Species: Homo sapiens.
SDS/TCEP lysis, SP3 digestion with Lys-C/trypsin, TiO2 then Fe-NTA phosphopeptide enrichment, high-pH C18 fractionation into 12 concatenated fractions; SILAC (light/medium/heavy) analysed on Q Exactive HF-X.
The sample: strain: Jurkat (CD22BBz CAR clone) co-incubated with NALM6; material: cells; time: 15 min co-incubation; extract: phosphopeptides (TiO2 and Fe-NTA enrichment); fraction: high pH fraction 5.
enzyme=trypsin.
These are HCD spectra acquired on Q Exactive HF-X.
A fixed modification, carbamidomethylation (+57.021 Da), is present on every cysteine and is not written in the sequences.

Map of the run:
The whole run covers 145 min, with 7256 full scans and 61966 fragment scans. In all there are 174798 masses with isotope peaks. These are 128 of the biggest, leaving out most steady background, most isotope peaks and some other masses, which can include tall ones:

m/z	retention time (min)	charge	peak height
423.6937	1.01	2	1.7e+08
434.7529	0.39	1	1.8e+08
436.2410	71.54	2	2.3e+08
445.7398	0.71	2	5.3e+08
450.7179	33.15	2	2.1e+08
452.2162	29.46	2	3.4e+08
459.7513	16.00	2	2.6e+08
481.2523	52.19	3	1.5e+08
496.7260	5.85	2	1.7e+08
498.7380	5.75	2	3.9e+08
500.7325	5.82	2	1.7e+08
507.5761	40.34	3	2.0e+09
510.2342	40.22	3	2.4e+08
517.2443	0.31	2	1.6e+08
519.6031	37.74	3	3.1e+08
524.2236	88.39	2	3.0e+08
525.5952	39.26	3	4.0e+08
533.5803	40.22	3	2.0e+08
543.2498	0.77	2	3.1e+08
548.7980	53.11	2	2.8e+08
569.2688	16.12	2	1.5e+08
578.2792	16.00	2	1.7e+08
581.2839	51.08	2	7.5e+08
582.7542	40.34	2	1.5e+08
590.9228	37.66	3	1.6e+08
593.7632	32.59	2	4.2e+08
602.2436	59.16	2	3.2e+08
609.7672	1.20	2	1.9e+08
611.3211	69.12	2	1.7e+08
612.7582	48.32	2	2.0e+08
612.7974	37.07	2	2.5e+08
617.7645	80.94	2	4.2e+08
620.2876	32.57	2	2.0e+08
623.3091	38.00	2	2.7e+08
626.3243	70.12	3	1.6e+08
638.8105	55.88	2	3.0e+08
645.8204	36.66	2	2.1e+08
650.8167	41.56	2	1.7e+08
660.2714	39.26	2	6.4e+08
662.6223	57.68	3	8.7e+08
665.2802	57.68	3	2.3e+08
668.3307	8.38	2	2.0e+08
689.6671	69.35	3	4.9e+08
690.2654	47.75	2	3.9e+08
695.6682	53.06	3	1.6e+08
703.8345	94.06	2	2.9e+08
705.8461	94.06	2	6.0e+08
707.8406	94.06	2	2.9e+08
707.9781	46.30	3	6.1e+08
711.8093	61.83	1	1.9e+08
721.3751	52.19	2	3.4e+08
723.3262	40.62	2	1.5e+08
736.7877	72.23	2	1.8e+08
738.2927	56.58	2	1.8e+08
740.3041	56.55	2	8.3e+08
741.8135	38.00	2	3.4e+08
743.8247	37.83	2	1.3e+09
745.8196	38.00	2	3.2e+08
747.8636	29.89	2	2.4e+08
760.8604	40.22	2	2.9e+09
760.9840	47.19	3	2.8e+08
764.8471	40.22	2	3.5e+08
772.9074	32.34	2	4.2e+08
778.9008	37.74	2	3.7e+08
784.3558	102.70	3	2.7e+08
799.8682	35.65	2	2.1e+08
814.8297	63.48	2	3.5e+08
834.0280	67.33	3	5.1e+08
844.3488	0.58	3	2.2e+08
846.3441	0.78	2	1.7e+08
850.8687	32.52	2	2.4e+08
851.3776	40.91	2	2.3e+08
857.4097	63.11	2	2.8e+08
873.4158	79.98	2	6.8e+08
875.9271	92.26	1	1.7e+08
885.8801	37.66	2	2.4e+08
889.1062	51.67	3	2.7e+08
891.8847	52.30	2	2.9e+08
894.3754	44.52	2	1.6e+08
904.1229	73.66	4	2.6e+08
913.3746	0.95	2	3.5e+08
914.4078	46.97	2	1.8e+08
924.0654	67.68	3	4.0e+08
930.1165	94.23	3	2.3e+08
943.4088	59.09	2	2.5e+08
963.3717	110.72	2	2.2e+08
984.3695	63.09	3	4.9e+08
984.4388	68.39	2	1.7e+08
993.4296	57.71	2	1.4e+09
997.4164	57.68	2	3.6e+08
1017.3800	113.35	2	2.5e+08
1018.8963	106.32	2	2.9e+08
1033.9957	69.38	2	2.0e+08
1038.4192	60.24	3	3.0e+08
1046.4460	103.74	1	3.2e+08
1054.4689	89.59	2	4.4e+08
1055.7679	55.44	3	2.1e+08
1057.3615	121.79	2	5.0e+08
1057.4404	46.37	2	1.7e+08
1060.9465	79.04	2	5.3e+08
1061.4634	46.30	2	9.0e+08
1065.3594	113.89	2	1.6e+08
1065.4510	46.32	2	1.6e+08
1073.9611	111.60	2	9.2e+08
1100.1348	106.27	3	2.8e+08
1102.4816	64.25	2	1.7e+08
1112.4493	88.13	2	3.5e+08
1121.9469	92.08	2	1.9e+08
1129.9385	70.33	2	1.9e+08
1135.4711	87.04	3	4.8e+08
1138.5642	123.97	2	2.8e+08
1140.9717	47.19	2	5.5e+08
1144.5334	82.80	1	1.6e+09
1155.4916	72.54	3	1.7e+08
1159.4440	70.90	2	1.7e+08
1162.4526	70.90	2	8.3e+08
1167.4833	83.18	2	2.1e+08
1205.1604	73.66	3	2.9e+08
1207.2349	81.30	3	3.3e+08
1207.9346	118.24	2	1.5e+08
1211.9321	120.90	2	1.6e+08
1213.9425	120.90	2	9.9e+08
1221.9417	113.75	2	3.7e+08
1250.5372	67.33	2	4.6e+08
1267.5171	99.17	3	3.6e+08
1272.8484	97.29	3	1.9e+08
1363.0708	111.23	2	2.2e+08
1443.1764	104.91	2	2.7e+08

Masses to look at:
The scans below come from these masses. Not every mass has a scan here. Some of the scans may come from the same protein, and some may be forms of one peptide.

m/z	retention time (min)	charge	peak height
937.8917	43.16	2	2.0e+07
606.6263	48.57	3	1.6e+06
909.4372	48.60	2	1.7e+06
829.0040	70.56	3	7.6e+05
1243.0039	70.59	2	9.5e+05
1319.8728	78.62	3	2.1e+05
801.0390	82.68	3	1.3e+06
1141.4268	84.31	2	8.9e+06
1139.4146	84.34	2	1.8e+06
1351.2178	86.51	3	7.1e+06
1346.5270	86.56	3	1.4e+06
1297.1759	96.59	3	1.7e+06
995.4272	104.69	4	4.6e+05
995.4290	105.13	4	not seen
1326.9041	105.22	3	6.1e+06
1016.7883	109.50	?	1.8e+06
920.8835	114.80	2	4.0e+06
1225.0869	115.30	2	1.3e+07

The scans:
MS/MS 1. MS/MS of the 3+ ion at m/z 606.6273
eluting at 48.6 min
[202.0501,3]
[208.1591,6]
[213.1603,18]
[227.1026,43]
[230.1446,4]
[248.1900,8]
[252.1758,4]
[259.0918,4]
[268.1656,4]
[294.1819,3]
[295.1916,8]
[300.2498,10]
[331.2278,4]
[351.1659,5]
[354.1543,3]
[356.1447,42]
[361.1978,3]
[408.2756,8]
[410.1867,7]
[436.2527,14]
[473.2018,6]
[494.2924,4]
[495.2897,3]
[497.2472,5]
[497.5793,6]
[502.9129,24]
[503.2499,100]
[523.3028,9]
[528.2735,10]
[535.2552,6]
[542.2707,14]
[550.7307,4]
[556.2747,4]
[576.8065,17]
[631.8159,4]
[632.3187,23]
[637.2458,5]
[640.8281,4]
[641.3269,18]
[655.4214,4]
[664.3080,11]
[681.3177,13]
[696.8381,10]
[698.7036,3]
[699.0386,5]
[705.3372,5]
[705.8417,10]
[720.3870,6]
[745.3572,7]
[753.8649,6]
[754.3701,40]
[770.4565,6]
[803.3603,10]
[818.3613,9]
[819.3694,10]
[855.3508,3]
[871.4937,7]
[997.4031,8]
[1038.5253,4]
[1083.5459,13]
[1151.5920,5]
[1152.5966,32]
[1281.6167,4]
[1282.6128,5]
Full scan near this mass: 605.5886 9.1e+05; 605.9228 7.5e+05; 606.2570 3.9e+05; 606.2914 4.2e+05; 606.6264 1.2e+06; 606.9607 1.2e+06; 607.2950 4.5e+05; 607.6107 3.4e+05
Peak labels: 208.1591 (y2), 213.1603 (b2), 295.1916 (y3), 356.1447 (int. PEE), 408.2756 (y4), 436.2527 (y8++), 523.3028 (y5), 528.2735 (y10-H3PO4++), 576.8065 (y11-H3PO4++), 641.3269 (y12-H3PO4++), 655.4214 (y6), 705.8417 (y13-H3PO4++), 754.3701 (y14-H3PO4++), 803.3603 (y14++), 871.4937 (y8), 1152.5966 (y11-H3PO4)
Suggested sequence: IVPEEPS(ph)DSEK(+4)DLSGK(+4) (high, 99%)

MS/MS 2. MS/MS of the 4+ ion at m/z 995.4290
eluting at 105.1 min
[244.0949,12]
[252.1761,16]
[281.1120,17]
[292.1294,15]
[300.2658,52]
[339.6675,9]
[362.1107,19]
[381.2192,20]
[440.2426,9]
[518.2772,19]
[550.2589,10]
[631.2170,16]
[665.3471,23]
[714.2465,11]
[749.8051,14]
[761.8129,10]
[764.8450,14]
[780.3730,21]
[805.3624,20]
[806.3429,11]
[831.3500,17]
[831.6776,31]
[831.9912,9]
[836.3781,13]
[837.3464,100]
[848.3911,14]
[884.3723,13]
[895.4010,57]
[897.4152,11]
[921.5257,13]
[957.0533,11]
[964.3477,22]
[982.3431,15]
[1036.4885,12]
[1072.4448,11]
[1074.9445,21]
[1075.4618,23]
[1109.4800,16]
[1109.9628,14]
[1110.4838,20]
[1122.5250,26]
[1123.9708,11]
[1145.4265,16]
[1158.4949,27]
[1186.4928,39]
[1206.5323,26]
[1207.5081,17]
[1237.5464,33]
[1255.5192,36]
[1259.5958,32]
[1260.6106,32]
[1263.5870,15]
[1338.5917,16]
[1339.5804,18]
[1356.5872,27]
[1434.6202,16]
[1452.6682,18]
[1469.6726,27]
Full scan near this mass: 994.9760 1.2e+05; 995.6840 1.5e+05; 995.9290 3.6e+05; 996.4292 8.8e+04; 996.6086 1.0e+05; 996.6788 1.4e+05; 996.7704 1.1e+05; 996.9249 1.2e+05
Peak labels: 244.0949 (int. EN), 252.1761 (y2), 292.1294 (int. YQ), 362.1107 (int. PPS(ph)), 381.2192 (y3), 518.2772 (y4), 665.3471 (y5), 764.8450 (y12++), 780.3730 (y6), 837.3464 (y21+++), 895.4010 (y7), 1109.4800 (y19-H3PO4++), 1122.5250 (y9), 1158.4949 (a12), 1186.4928 (b12), 1206.5323 (y21-H3PO4++), 1237.5464 (y10), 1255.5192 (y21++), 1338.5917 (b14-H2O), 1356.5872 (b14), 1469.6726 (b15)
Suggested sequence: AGPTLTDENGDDLGLPPS(ph)PGDTSYYQDQVDDFHEAR(+6) (medium, 70%); alternatively AGPTLTDENGDDLGLPPSPGDTS(ph)YYQDQVDDFHEAR(+6) (very low, 10%); alternatively AGPTLTDENGDDLGLPPSPGDT(ph)SYYQDQVDDFHEAR(+6) (very low, 5%)
Too few site-determining ions to place the modification firmly.

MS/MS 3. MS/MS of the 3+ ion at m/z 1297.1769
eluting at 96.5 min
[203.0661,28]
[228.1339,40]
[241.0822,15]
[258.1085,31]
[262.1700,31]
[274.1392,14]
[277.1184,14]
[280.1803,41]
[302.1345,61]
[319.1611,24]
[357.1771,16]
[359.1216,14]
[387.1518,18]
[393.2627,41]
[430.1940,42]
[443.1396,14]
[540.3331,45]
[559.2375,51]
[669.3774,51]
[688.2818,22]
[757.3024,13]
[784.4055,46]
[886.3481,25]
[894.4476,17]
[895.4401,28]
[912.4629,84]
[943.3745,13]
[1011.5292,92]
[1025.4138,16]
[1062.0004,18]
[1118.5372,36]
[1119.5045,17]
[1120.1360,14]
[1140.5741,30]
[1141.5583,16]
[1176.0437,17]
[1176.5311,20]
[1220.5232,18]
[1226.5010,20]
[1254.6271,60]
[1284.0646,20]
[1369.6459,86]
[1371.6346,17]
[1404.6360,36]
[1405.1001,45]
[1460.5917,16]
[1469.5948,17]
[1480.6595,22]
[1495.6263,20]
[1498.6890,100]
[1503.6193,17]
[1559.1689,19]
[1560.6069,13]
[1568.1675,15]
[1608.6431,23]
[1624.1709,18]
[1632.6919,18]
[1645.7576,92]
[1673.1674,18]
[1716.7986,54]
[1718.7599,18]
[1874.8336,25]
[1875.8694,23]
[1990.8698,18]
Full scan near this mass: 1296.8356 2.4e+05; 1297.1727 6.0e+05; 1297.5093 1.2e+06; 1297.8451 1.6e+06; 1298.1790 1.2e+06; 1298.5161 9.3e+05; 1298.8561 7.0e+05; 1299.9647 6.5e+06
Peak labels: 203.0661 (b2), 228.1339 (int. VQ), 258.1085 (int. QE), 262.1700 (y2-H2O), 274.1392 (a3), 277.1184 (int. FE), 280.1803 (y2), 302.1345 (b3), 357.1771 (int. VQE), 359.1216 (int. EDN), 387.1518 (int. QEE), 393.2627 (y3), 430.1940 (b4), 540.3331 (y4), 559.2375 (b5), 669.3774 (y5), 688.2818 (b6), 757.3024 (b7-H3PO4), 784.4055 (y6), 886.3481 (b8-H3PO4), 894.4476 (y7-H2O), 895.4401 (y7-NH3), 912.4629 (y7), 943.3745 (b9-H3PO4), 1011.5292 (y8), 1118.5372 (y19++), 1140.5741 (y9), 1176.0437 (y20++), 1254.6271 (y10), 1284.0646 (y22++), 1369.6459 (y11), 1480.6595 (y12-H2O), 1498.6890 (y12), 1645.7576 (y13), 1716.7986 (y14)
Suggested sequence: SDVQEES(ph)EGS(ph)DTDDNK(+4)DSAAFEDNEVQDEFLEK(+4) (medium, 75%); alternatively SDVQEES(ph)EGSDT(ph)DDNK(+4)DSAAFEDNEVQDEFLEK(+4) (very low, 15%); alternatively SDVQEESEGS(ph)DT(ph)DDNK(+4)DSAAFEDNEVQDEFLEK(+4) (very low, 5%)
Too few site-determining ions to place the modification firmly.

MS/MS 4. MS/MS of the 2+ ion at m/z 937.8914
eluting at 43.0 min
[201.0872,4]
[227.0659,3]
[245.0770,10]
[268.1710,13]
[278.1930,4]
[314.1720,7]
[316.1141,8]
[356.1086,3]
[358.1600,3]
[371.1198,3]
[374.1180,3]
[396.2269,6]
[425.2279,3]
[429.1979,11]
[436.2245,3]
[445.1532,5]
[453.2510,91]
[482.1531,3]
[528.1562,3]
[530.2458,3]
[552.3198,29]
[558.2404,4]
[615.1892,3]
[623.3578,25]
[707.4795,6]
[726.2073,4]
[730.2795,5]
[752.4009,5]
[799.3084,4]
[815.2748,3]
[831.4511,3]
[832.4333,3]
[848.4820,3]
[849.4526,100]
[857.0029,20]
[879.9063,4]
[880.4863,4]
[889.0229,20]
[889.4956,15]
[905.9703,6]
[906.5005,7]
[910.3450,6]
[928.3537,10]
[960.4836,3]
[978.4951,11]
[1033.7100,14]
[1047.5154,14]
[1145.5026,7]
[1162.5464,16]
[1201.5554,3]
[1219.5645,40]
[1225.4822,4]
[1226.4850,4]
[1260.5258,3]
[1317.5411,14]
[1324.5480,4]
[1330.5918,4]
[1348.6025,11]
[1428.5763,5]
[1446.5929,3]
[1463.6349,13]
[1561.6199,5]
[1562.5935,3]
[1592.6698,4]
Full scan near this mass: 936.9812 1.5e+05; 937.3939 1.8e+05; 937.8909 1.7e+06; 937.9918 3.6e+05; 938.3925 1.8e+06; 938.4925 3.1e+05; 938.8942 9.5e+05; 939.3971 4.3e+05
Peak labels: 201.0872 (int. AE), 227.0659 (int. ED-H2O), 245.0770 (int. ED), 268.1710 (y2), 314.1720 (b3), 316.1141 (int. AED), 356.1086 (int. EDE-H2O), 374.1180 (int. EDE), 396.2269 (y3), 425.2279 (y8++), 429.1979 (b4), 436.2245 (y4-NH3), 445.1532 (int. AEDE), 453.2510 (y4), 530.2458 (a5), 552.3198 (y5), 558.2404 (b5), 623.3578 (y6), 752.4009 (y7), 799.3084 (b8-H3PO4), 831.4511 (y8-H2O), 832.4333 (y8-NH3), 849.4526 (y8), 928.3537 (b9-H3PO4), 960.4836 (y9-H2O), 978.4951 (y9), 1047.5154 (y10-H3PO4), 1145.5026 (y10), 1162.5464 (y11-H3PO4), 1219.5645 (y12-H3PO4), 1225.4822 (b12-H3PO4), 1226.4850 (b12-H3PO4 isotope), 1260.5258 (y11), 1317.5411 (y12), 1324.5480 (b13-H3PO4), 1348.6025 (y13-H3PO4), 1428.5763 (y13-H2O), 1446.5929 (y13), 1463.6349 (y14-H3PO4), 1561.6199 (y14), 1592.6698 (y15-H3PO4)
Suggested sequence: LAEDEGDS(ph)EPEAVGQSR(+6) (high, 99%)

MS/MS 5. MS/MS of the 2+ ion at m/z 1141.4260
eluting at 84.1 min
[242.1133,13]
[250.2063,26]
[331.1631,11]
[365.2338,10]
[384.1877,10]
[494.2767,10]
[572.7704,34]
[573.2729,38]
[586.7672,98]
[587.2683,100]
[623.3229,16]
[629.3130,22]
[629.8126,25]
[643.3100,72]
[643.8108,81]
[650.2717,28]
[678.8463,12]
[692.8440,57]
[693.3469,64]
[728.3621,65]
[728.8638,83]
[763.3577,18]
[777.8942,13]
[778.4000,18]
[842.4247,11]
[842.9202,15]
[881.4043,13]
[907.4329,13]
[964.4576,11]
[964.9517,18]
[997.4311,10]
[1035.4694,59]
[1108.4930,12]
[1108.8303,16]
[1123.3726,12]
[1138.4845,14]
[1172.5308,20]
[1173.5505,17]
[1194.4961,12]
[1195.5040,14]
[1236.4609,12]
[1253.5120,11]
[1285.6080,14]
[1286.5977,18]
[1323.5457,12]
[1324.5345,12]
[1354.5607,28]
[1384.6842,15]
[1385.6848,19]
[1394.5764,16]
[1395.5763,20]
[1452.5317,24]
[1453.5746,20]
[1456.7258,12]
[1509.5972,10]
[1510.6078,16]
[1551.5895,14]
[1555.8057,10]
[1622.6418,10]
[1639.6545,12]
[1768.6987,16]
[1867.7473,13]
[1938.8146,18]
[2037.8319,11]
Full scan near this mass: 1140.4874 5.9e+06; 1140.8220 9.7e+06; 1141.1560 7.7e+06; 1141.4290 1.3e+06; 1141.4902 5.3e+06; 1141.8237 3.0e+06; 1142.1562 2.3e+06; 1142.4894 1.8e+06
Peak labels: 242.1133 (b3-H2O), 331.1631 (b4), 384.1877 (b5-H2O), 1123.3726 (y9-H3PO4), 1236.4609 (y10-H3PO4), 1452.5317 (y12-H3PO4), 1551.5895 (y13-H3PO4), 1622.6418 (y14-H3PO4)
Suggested sequence: TSAAACAVTDLS(ph)DDS(ph)DFDEK(+4) (fairly high, 85%)

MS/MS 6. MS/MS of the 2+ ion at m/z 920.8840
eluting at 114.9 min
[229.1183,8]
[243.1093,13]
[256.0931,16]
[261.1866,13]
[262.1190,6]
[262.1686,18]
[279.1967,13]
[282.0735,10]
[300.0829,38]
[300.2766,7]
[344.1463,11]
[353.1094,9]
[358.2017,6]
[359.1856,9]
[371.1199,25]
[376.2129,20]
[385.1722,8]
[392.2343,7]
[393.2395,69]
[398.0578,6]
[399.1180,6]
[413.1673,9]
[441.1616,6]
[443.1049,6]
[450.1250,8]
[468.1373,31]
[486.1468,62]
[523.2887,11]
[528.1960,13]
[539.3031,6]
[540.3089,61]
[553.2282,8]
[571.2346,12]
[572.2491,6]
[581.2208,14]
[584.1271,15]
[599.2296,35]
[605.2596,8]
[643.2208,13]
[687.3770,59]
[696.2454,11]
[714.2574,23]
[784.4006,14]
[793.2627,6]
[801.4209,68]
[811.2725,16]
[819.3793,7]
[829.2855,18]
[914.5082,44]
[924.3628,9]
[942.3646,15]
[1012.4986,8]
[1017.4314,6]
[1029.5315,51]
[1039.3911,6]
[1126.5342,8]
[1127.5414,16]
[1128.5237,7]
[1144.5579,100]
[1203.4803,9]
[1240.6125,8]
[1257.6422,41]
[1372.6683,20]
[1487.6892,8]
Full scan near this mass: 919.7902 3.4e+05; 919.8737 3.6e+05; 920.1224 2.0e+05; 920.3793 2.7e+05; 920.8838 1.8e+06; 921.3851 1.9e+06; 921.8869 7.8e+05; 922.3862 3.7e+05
Peak labels: 229.1183 (int. DL), 243.1093 (int. NQ), 256.0931 (b3-H3PO4), 261.1866 (y2-H2O), 262.1190 (int. NF), 262.1686 (y2-NH3), 279.1967 (y2), 344.1463 (int. DDL), 371.1199 (b4-H3PO4), 376.2129 (y3-NH3), 393.2395 (y3), 398.0578 (int. S(ph)DD), 486.1468 (b5-H3PO4), 540.3089 (y4), 584.1271 (b5), 599.2296 (b6-H3PO4), 687.3770 (y5), 714.2574 (b7-H3PO4), 784.4006 (y6-NH3), 801.4209 (y6), 829.2855 (b8-H3PO4), 914.5082 (y7), 942.3646 (b9-H3PO4), 1012.4986 (y8-NH3), 1029.5315 (y8), 1127.5414 (y9-NH3), 1144.5579 (y9), 1203.4803 (b11-H3PO4), 1240.6125 (y10-NH3), 1257.6422 (y10), 1372.6683 (y11), 1487.6892 (y12)
Suggested sequence: DAS(ph)DDLDDLNFFNQK(+4) (high, 99%)

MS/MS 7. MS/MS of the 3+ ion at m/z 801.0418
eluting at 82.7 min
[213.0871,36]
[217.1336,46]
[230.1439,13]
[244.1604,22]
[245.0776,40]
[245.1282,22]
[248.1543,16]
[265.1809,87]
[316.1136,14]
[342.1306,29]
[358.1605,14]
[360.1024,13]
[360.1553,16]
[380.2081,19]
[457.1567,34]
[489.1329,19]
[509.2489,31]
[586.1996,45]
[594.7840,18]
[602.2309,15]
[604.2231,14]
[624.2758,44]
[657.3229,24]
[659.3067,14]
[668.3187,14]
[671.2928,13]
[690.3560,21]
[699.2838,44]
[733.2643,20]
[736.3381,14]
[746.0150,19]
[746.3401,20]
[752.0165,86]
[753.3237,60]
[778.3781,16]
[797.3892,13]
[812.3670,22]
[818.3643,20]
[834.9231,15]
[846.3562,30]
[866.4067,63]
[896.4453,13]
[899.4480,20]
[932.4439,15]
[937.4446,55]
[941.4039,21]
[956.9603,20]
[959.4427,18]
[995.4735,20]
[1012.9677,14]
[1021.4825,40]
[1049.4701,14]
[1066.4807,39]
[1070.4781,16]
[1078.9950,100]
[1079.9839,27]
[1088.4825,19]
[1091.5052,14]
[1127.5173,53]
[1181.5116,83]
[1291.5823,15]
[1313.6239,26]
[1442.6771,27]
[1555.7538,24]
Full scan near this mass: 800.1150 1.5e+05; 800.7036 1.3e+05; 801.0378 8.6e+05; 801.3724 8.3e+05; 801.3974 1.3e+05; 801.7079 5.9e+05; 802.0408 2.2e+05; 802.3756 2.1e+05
Peak labels: 213.0871 (int. PD), 217.1336 (a2), 245.0776 (int. DE), 245.1282 (b2), 248.1543 (y2-NH3), 265.1809 (y2), 316.1136 (int. DEA), 342.1306 (int. PDE), 358.1605 (int. DEI), 360.1024 (int. DED), 360.1553 (b3), 380.2081 (y3), 457.1567 (int. PDED), 509.2489 (y4), 586.1996 (int. PDEDE), 604.2231 (b5), 624.2758 (y5), 657.3229 (y11++), 659.3067 (b11-H2O++), 668.3187 (b11++), 699.2838 (int. PDEDEI), 733.2643 (b6), 752.0165 (y19+++), 753.3237 (y6), 778.3781 (y13++), 834.9231 (y14++), 846.3562 (b7), 866.4067 (y7), 899.4480 (y15++), 937.4446 (y8), 956.9603 (y16++), 959.4427 (b8), 1012.9677 (y17-NH3++), 1021.4825 (y17++), 1049.4701 (y9-NH3), 1066.4807 (y9), 1070.4781 (b9-H2O), 1078.9950 (y18++), 1088.4825 (b9), 1127.5173 (y19++), 1181.5116 (y10), 1313.6239 (y11), 1442.6771 (y12), 1555.7538 (y13)
Suggested sequence: FPDEDEILEK(+4)DEALEDEDNK(+4) (high, 99%)

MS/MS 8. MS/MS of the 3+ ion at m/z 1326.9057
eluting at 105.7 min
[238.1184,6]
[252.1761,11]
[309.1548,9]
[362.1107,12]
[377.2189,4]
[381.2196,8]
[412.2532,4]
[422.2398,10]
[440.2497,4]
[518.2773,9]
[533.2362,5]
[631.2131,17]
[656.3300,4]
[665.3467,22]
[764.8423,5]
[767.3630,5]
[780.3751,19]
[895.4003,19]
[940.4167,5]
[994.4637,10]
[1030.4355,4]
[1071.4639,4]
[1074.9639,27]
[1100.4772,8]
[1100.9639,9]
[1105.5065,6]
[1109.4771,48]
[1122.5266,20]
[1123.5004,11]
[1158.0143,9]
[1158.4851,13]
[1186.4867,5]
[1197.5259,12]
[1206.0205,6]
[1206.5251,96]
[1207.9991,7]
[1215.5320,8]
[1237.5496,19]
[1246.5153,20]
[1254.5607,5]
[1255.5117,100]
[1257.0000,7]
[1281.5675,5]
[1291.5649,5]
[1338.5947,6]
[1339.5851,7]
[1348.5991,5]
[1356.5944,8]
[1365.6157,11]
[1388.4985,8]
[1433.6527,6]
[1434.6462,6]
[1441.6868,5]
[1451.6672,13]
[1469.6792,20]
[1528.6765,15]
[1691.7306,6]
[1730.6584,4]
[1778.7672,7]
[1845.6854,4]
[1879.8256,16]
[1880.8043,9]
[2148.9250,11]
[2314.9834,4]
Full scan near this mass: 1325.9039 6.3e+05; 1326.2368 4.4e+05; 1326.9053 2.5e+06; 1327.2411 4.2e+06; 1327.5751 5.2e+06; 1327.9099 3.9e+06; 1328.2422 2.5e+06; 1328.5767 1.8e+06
Peak labels: 252.1761 (y2), 309.1548 (b4-H2O), 362.1107 (int. PPS(ph)), 381.2196 (y3), 412.2532 (a5), 422.2398 (b5-H2O), 440.2497 (b5), 518.2773 (y4), 631.2131 (int. PPS(ph)PGD), 656.3300 (b7), 665.3467 (y5), 764.8423 (y12++), 767.3630 (b8-H2O), 780.3751 (y6), 895.4003 (y7), 940.4167 (y15++), 994.4637 (y8), 1071.4639 (b11), 1074.9639 (y18++), 1105.5065 (y9-NH3), 1109.4771 (y19-H3PO4++), 1122.5266 (y9), 1158.0143 (y20-H3PO4++), 1158.4851 (a12), 1186.4867 (b12), 1206.5251 (y21-H3PO4++), 1237.5496 (y10), 1246.5153 (y21-H2O++), 1255.5117 (y21++), 1281.5675 (b13-H2O), 1338.5947 (b14-H2O), 1348.5991 (y11-NH3), 1356.5944 (b14), 1365.6157 (y11), 1441.6868 (a15), 1451.6672 (b15-H2O), 1469.6792 (b15), 1528.6765 (y12), 1691.7306 (y13), 1778.7672 (y14), 1879.8256 (y15), 2148.9250 (y18), 2314.9834 (y20-H3PO4)
Suggested sequence: AGPTLTDENGDDLGLPPS(ph)PGDTSYYQDQVDDFHEAR(+6) (high, 99%)

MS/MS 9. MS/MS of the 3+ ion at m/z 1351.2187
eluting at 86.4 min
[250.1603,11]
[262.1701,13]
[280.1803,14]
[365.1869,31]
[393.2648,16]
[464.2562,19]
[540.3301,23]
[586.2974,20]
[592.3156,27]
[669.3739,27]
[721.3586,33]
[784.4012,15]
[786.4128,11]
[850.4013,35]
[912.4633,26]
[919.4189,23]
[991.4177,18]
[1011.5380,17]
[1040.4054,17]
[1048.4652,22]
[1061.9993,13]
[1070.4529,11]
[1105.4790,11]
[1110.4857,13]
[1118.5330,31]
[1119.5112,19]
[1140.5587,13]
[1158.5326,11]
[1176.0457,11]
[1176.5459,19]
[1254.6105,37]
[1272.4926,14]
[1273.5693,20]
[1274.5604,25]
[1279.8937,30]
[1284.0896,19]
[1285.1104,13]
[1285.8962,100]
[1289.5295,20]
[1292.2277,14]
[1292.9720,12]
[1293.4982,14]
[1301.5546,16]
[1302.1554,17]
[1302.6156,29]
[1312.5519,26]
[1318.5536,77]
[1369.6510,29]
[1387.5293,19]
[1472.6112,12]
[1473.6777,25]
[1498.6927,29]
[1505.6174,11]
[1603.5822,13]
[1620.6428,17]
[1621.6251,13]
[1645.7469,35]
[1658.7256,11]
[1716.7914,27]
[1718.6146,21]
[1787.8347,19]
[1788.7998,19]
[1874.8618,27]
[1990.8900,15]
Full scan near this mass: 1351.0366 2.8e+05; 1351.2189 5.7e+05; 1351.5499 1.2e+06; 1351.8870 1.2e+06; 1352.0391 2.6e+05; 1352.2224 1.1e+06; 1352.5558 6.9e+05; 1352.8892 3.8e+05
Peak labels: 250.1603 (b2), 262.1701 (y2-H2O), 280.1803 (y2), 365.1869 (b3), 393.2648 (y3), 464.2562 (b4), 540.3301 (y4), 592.3156 (b5), 669.3739 (y5), 721.3586 (b6), 784.4012 (y6), 850.4013 (b7), 912.4633 (y7), 919.4189 (b8-H3PO4), 1011.5380 (y8), 1040.4054 (b18-H3PO4++), 1048.4652 (b9-H3PO4), 1105.4790 (b10-H3PO4), 1118.5330 (y19++), 1140.5587 (y9), 1176.0457 (y20++), 1176.5459 (y20++ isotope), 1254.6105 (y10), 1272.4926 (b11-H3PO4), 1284.0896 (y22++), 1318.5536 (prec-H3PO4+++), 1369.6510 (y11), 1387.5293 (b12-H3PO4), 1498.6927 (y12), 1603.5822 (b14-H3PO4), 1645.7469 (y13), 1716.7914 (y14), 1718.6146 (b15-H3PO4), 1787.8347 (y15), 1874.8618 (y16)
Suggested sequence: R(+6)SDVQEES(ph)EGS(ph)DTDDNK(+4)DSAAFEDNEVQDEFLEK(+4) (fairly high, 95%)

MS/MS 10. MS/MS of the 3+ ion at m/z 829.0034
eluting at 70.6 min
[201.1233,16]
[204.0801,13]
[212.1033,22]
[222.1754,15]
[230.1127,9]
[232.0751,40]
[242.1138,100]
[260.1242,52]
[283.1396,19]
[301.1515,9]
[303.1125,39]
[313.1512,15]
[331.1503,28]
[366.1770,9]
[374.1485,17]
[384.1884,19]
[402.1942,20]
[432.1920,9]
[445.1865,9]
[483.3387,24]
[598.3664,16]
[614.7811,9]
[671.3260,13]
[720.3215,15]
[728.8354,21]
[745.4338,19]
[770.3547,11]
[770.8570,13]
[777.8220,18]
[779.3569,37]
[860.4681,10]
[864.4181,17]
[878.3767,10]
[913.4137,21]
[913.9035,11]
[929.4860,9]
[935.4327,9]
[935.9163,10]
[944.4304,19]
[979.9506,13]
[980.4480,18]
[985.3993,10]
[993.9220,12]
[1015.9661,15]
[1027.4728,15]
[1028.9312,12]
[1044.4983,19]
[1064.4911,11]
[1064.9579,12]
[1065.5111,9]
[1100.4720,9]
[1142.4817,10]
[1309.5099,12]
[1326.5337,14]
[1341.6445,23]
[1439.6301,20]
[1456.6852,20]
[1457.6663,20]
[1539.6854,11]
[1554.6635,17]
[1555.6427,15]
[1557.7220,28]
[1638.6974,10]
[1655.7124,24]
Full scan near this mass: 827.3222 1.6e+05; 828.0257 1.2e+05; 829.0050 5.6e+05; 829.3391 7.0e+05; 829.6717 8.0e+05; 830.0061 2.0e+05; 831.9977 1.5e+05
Peak labels: 201.1233 (int. VT), 204.0801 (int. AC-CO), 212.1033 (int. SAA-H2O), 222.1754 (y2), 230.1127 (int. SAA), 232.0751 (int. AC), 242.1138 (b3-H2O), 260.1242 (b3), 301.1515 (int. SAAA), 303.1125 (int. AAC), 313.1512 (b4-H2O), 374.1485 (int. AAAC), 384.1884 (b5-H2O), 402.1942 (b5), 432.1920 (int. CAVT), 483.3387 (y4), 598.3664 (y5), 720.3215 (y12-H3PO4++), 745.4338 (y6), 777.8220 (y13-H3PO4++), 860.4681 (y7), 913.4137 (y16-H3PO4++), 929.4860 (y8-H3PO4), 1028.9312 (y18-H3PO4++), 1142.4817 (y9), 1326.5337 (y11-H3PO4), 1439.6301 (y12-H3PO4)
Suggested sequence: TSAAACAVTDLS(ph)DDS(ph)DFDEK(+4)AK(+4) (high, 99%)

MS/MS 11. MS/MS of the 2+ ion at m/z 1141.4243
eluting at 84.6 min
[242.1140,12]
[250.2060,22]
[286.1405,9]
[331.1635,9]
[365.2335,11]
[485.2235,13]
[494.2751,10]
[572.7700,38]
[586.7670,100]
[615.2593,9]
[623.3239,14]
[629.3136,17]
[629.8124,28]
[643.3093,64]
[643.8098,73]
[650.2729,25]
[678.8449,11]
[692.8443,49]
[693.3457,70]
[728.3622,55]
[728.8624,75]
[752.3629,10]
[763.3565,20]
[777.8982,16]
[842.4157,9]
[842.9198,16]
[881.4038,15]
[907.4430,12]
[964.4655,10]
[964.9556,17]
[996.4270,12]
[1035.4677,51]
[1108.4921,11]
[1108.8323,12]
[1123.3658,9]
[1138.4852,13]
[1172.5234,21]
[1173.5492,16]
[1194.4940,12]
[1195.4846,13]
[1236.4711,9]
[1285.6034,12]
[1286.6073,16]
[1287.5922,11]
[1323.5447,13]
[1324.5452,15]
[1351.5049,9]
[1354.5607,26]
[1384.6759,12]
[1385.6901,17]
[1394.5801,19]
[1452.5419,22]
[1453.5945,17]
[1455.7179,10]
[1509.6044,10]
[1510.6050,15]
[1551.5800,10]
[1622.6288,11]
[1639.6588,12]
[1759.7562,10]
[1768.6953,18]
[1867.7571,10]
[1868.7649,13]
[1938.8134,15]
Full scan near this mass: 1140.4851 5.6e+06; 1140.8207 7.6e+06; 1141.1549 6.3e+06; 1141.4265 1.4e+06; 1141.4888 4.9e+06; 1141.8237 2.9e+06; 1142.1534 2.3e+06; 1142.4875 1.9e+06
Peak labels: 242.1140 (b3-H2O), 331.1635 (b4), 615.2593 (b7-H2O), 1123.3658 (y9-H3PO4), 1236.4711 (y10-H3PO4), 1351.5049 (y11-H3PO4), 1452.5419 (y12-H3PO4), 1551.5800 (y13-H3PO4), 1622.6288 (y14-H3PO4)
Suggested sequence: TSAAACAVTDLS(ph)DDS(ph)DFDEK(+4) (medium, 80%)

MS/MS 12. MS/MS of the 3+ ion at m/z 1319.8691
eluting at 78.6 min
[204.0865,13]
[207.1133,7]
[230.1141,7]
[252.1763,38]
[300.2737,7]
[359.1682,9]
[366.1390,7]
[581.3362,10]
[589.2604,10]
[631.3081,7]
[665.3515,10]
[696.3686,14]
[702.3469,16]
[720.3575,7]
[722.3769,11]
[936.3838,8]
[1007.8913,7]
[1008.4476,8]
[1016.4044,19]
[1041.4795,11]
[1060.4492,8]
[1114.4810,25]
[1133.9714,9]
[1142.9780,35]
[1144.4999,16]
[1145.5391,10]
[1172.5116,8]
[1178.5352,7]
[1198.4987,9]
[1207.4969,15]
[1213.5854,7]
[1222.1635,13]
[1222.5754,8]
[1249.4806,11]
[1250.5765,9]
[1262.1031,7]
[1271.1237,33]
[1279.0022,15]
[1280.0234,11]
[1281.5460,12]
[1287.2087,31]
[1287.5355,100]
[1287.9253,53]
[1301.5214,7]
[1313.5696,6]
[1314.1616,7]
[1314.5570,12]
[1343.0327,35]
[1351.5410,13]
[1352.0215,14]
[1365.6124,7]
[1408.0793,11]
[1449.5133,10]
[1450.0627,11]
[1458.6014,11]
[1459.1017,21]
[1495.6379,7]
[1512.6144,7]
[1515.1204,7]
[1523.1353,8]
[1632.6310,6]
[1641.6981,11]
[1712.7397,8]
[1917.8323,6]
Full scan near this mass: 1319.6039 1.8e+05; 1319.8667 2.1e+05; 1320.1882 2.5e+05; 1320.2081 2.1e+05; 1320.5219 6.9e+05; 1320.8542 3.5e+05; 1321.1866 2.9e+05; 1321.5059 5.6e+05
Peak labels: 359.1682 (b3), 665.3515 (y5), 1060.4492 (b9), 1114.4810 (y19++), 1250.5765 (y10), 1280.0234 (y22++), 1287.2087 (prec-H3PO4+++), 1287.5355 (prec-H3PO4+++ isotope), 1301.5214 (b12-H3PO4), 1314.1616 (prec-NH3+++), 1365.6124 (y11), 1632.6310 (b15-H3PO4), 1641.6981 (y13), 1712.7397 (y14)
Suggested sequence: RSDVQEESEGS(ph)DTDDNKDSAAFEDNEVQDEFLEK (medium, 70%); alternatively RSDVQEES(ph)EGSDTDDNKDSAAFEDNEVQDEFLEK (very low, 10%); alternatively RSDVQEESEGSDT(ph)DDNKDSAAFEDNEVQDEFLEK (very low, 5%)
Too few site-determining ions to place the modification firmly.

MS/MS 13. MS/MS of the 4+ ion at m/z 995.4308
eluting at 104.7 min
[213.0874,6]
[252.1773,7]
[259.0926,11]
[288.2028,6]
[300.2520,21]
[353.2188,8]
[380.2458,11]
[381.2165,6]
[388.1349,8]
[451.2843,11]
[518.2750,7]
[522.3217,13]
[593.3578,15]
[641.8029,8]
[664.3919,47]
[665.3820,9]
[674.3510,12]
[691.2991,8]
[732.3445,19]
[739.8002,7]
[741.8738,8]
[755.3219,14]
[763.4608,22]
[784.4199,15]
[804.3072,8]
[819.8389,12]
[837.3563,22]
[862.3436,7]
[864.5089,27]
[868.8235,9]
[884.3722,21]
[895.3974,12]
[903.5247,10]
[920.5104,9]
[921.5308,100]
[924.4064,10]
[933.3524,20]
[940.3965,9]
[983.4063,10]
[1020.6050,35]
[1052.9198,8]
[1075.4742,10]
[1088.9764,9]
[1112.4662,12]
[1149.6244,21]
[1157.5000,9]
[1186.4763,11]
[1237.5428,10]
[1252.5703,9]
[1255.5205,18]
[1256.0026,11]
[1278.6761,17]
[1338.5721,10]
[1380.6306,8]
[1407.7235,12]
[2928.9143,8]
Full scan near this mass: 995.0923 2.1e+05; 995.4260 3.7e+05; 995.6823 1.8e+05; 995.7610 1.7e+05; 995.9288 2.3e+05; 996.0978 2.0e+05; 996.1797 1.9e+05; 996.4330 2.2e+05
Peak labels: 252.1773 (y2), 381.2165 (y3), 518.2750 (y4), 837.3563 (y21+++), 895.3974 (y7), 940.3965 (y15++), 1186.4763 (b12), 1237.5428 (y10), 1255.5205 (y21++), 1338.5721 (b14-H2O)
Suggested sequence: AGPTLTDENGDDLGLPPS(ph)PGDTSYYQDQVDDFHEAR(+6) (low, 45%)

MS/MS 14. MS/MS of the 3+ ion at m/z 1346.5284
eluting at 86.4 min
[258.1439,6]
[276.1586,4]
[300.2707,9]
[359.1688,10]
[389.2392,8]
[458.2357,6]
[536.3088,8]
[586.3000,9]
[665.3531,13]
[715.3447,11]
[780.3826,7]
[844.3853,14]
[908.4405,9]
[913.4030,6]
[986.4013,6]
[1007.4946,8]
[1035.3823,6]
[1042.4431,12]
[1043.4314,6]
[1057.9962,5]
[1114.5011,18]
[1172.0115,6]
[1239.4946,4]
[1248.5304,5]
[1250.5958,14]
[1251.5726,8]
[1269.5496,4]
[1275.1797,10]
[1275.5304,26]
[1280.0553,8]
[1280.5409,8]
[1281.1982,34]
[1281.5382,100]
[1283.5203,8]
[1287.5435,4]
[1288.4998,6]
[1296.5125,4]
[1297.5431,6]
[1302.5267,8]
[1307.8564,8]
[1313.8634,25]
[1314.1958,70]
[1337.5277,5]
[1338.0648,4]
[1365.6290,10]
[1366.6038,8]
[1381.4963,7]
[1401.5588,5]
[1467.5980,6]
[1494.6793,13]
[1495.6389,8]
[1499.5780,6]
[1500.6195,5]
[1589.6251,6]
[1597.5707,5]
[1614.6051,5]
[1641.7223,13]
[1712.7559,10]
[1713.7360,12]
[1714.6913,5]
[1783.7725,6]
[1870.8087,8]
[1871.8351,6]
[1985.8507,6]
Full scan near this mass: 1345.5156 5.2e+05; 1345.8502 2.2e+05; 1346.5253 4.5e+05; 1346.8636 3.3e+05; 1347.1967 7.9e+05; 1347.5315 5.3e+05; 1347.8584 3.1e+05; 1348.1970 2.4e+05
Peak labels: 258.1439 (y2-H2O), 276.1586 (y2), 359.1688 (b3), 389.2392 (y3), 458.2357 (b4), 536.3088 (y4), 586.3000 (b5), 665.3531 (y5), 715.3447 (b6), 780.3826 (y6), 844.3853 (b7), 908.4405 (y7), 913.4030 (b8-H3PO4), 1007.4946 (y8), 1035.3823 (b18-H3PO4++), 1042.4431 (b9-H3PO4), 1114.5011 (y19++), 1172.0115 (y20++), 1250.5958 (y10), 1280.0553 (y22++), 1313.8634 (prec-H3PO4+++), 1314.1958 (prec-H3PO4+++ isotope), 1365.6290 (y11), 1381.4963 (b12-H3PO4), 1494.6793 (y12), 1597.5707 (y27++), 1641.7223 (y13), 1712.7559 (y14), 1783.7725 (y15), 1870.8087 (y16), 1985.8507 (y17)
Suggested sequence: RSDVQEES(ph)EGS(ph)DTDDNKDSAAFEDNEVQDEFLEK (high, 98%)

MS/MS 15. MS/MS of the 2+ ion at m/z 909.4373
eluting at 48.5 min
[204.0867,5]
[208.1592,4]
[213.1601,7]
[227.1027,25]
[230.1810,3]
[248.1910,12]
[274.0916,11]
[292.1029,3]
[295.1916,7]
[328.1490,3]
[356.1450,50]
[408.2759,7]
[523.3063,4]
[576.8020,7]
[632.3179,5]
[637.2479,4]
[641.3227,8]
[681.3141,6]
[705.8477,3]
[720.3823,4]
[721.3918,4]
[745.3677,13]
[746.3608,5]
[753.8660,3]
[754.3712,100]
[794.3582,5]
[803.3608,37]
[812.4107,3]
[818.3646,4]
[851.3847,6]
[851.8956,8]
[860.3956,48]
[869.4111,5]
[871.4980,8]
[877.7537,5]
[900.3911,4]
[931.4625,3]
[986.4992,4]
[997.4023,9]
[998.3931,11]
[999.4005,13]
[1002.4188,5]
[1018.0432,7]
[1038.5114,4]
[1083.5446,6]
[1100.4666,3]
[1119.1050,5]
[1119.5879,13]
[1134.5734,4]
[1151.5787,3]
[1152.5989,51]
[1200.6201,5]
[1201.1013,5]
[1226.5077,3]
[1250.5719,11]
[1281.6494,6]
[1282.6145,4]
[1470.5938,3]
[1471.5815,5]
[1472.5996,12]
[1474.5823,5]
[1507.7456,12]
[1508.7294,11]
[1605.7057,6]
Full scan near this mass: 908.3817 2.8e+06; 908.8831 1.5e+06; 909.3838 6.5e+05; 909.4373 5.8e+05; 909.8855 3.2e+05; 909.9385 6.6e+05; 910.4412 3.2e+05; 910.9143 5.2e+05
Same neutral mass as scan 1, in a different charge state and at about the same time. Recurring here: that scan's b2, y2, y3, y4, y5, y8 and y14++.
Peak labels: 208.1592 (y2), 213.1601 (b2), 227.1027 (int. PE), 295.1916 (y3), 356.1450 (int. PEE), 408.2759 (y4), 523.3063 (y5), 576.8020 (y11-H3PO4++), 641.3227 (y12-H3PO4++), 681.3141 (y12-H2O++), 705.8477 (y13-H3PO4++), 754.3712 (y14-H3PO4++), 794.3582 (y14-H2O++), 803.3608 (y14++), 871.4980 (y8), 1152.5989 (y11-H3PO4), 1250.5719 (y11), 1281.6494 (y12-H3PO4), 1507.7456 (y14-H3PO4), 1605.7057 (y14)
Suggested sequence: IVPEEPS(ph)DSEK(+4)DLSGK(+4) (high, 98%)

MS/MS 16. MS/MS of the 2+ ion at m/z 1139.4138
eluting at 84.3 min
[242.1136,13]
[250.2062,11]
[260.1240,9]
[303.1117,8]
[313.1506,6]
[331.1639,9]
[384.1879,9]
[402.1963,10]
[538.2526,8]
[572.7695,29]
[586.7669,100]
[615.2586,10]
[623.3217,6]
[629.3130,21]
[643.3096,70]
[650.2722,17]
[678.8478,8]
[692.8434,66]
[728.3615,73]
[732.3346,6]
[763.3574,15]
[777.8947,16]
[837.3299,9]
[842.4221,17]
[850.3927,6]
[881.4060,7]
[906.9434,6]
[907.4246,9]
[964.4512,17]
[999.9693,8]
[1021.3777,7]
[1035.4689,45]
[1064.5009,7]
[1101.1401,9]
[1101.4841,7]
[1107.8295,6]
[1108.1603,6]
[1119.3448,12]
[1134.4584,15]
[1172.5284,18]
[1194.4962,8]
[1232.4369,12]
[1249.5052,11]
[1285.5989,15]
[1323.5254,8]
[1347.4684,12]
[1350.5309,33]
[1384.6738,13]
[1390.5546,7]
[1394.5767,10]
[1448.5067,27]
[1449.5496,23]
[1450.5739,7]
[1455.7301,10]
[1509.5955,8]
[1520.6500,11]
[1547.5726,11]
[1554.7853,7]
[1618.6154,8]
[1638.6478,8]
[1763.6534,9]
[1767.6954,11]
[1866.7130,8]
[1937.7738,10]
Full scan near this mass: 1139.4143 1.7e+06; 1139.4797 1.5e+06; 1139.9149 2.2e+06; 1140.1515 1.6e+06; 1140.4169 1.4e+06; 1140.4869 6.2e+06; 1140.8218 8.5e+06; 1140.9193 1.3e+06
Compared with scan 10, this peptide measures about 207.18 Da lighter. Shared peaks include that scan's b3 and b5. Shifted by that mass: scan 10's y6 to 538.2526 (y4 here).
Peak labels: 242.1136 (b3-H2O), 260.1240 (b3), 313.1506 (b4-H2O), 331.1639 (b4), 384.1879 (b5-H2O), 402.1963 (b5), 538.2526 (y4), 615.2586 (b7-H2O), 732.3346 (b8), 837.3299 (y7-H3PO4), 1119.3448 (y9-H3PO4), 1232.4369 (y10-H3PO4), 1347.4684 (y11-H3PO4), 1448.5067 (y12-H3PO4), 1547.5726 (y13-H3PO4), 1618.6154 (y14-H3PO4)
Suggested sequence: TSAAACAVTDLS(ph)DDS(ph)DFDEK (high, 99%)

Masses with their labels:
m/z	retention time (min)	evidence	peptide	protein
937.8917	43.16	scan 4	LAEDEGDS(ph)EPEAVGQSR(+6)	BAZ1B
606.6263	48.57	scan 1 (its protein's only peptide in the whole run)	IVPEEPS(ph)DSEK(+4)DLSGK(+4)	PPP1R15B (rests on one peptide)
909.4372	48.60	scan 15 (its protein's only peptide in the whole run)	IVPEEPS(ph)DSEK(+4)DLSGK(+4)	PPP1R15B (rests on one peptide)
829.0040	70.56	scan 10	TSAAACAVTDLS(ph)DDS(ph)DFDEK(+4)AK(+4)	UTP3
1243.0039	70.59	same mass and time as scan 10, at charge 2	TSAAACAVTDLS(ph)DDS(ph)DFDEK(+4)AK(+4)	UTP3
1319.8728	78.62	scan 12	RSDVQEESEGS(ph)DTDDNKDSAAFEDNEVQDEFLEK (site uncertain)	BAZ1B
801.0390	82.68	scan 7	FPDEDEILEK(+4)DEALEDEDNK(+4)	EIF2S2
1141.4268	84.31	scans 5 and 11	TSAAACAVTDLS(ph)DDS(ph)DFDEK(+4)	UTP3
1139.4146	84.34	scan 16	TSAAACAVTDLS(ph)DDS(ph)DFDEK	UTP3
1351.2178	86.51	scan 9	R(+6)SDVQEES(ph)EGS(ph)DTDDNK(+4)DSAAFEDNEVQDEFLEK(+4)	BAZ1B
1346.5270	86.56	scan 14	RSDVQEES(ph)EGS(ph)DTDDNKDSAAFEDNEVQDEFLEK	BAZ1B
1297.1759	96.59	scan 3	SDVQEES(ph)EGS(ph)DTDDNK(+4)DSAAFEDNEVQDEFLEK(+4) (site uncertain)	BAZ1B
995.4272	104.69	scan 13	AGPTLTDENGDDLGLPPS(ph)PGDTSYYQDQVDDFHEAR(+6) (only a guess)	UTP3, if the peptide is right
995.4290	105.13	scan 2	AGPTLTDENGDDLGLPPS(ph)PGDTSYYQDQVDDFHEAR(+6) (site uncertain)	UTP3
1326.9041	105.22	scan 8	AGPTLTDENGDDLGLPPS(ph)PGDTSYYQDQVDDFHEAR(+6)	UTP3
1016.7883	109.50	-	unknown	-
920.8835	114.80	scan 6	DAS(ph)DDLDDLNFFNQK(+4)	EIF2S2
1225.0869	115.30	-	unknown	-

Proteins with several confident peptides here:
- Scans 2, 5, 8, 10 and 16: 3 peptides of Something about silencing protein 10 (UTP3, Q9NQZ2). These scans cover residues 20-55 and 354-375 of its 479 residues. Scans 11 and 13 may belong here too.
- Scans 3, 4, 9, 12 and 14: 3 peptides of Tyrosine-protein kinase BAZ1B (BAZ1B, Q9UIG0). These scans cover residues 698-731 and 1461-1477 of its 1483 residues.
- Scans 6 and 7: 2 peptides of Eukaryotic translation initiation factor 2 subunit 2 (EIF2S2, P20042). These scans cover residues 65-79 and 133-152 of its 333 residues.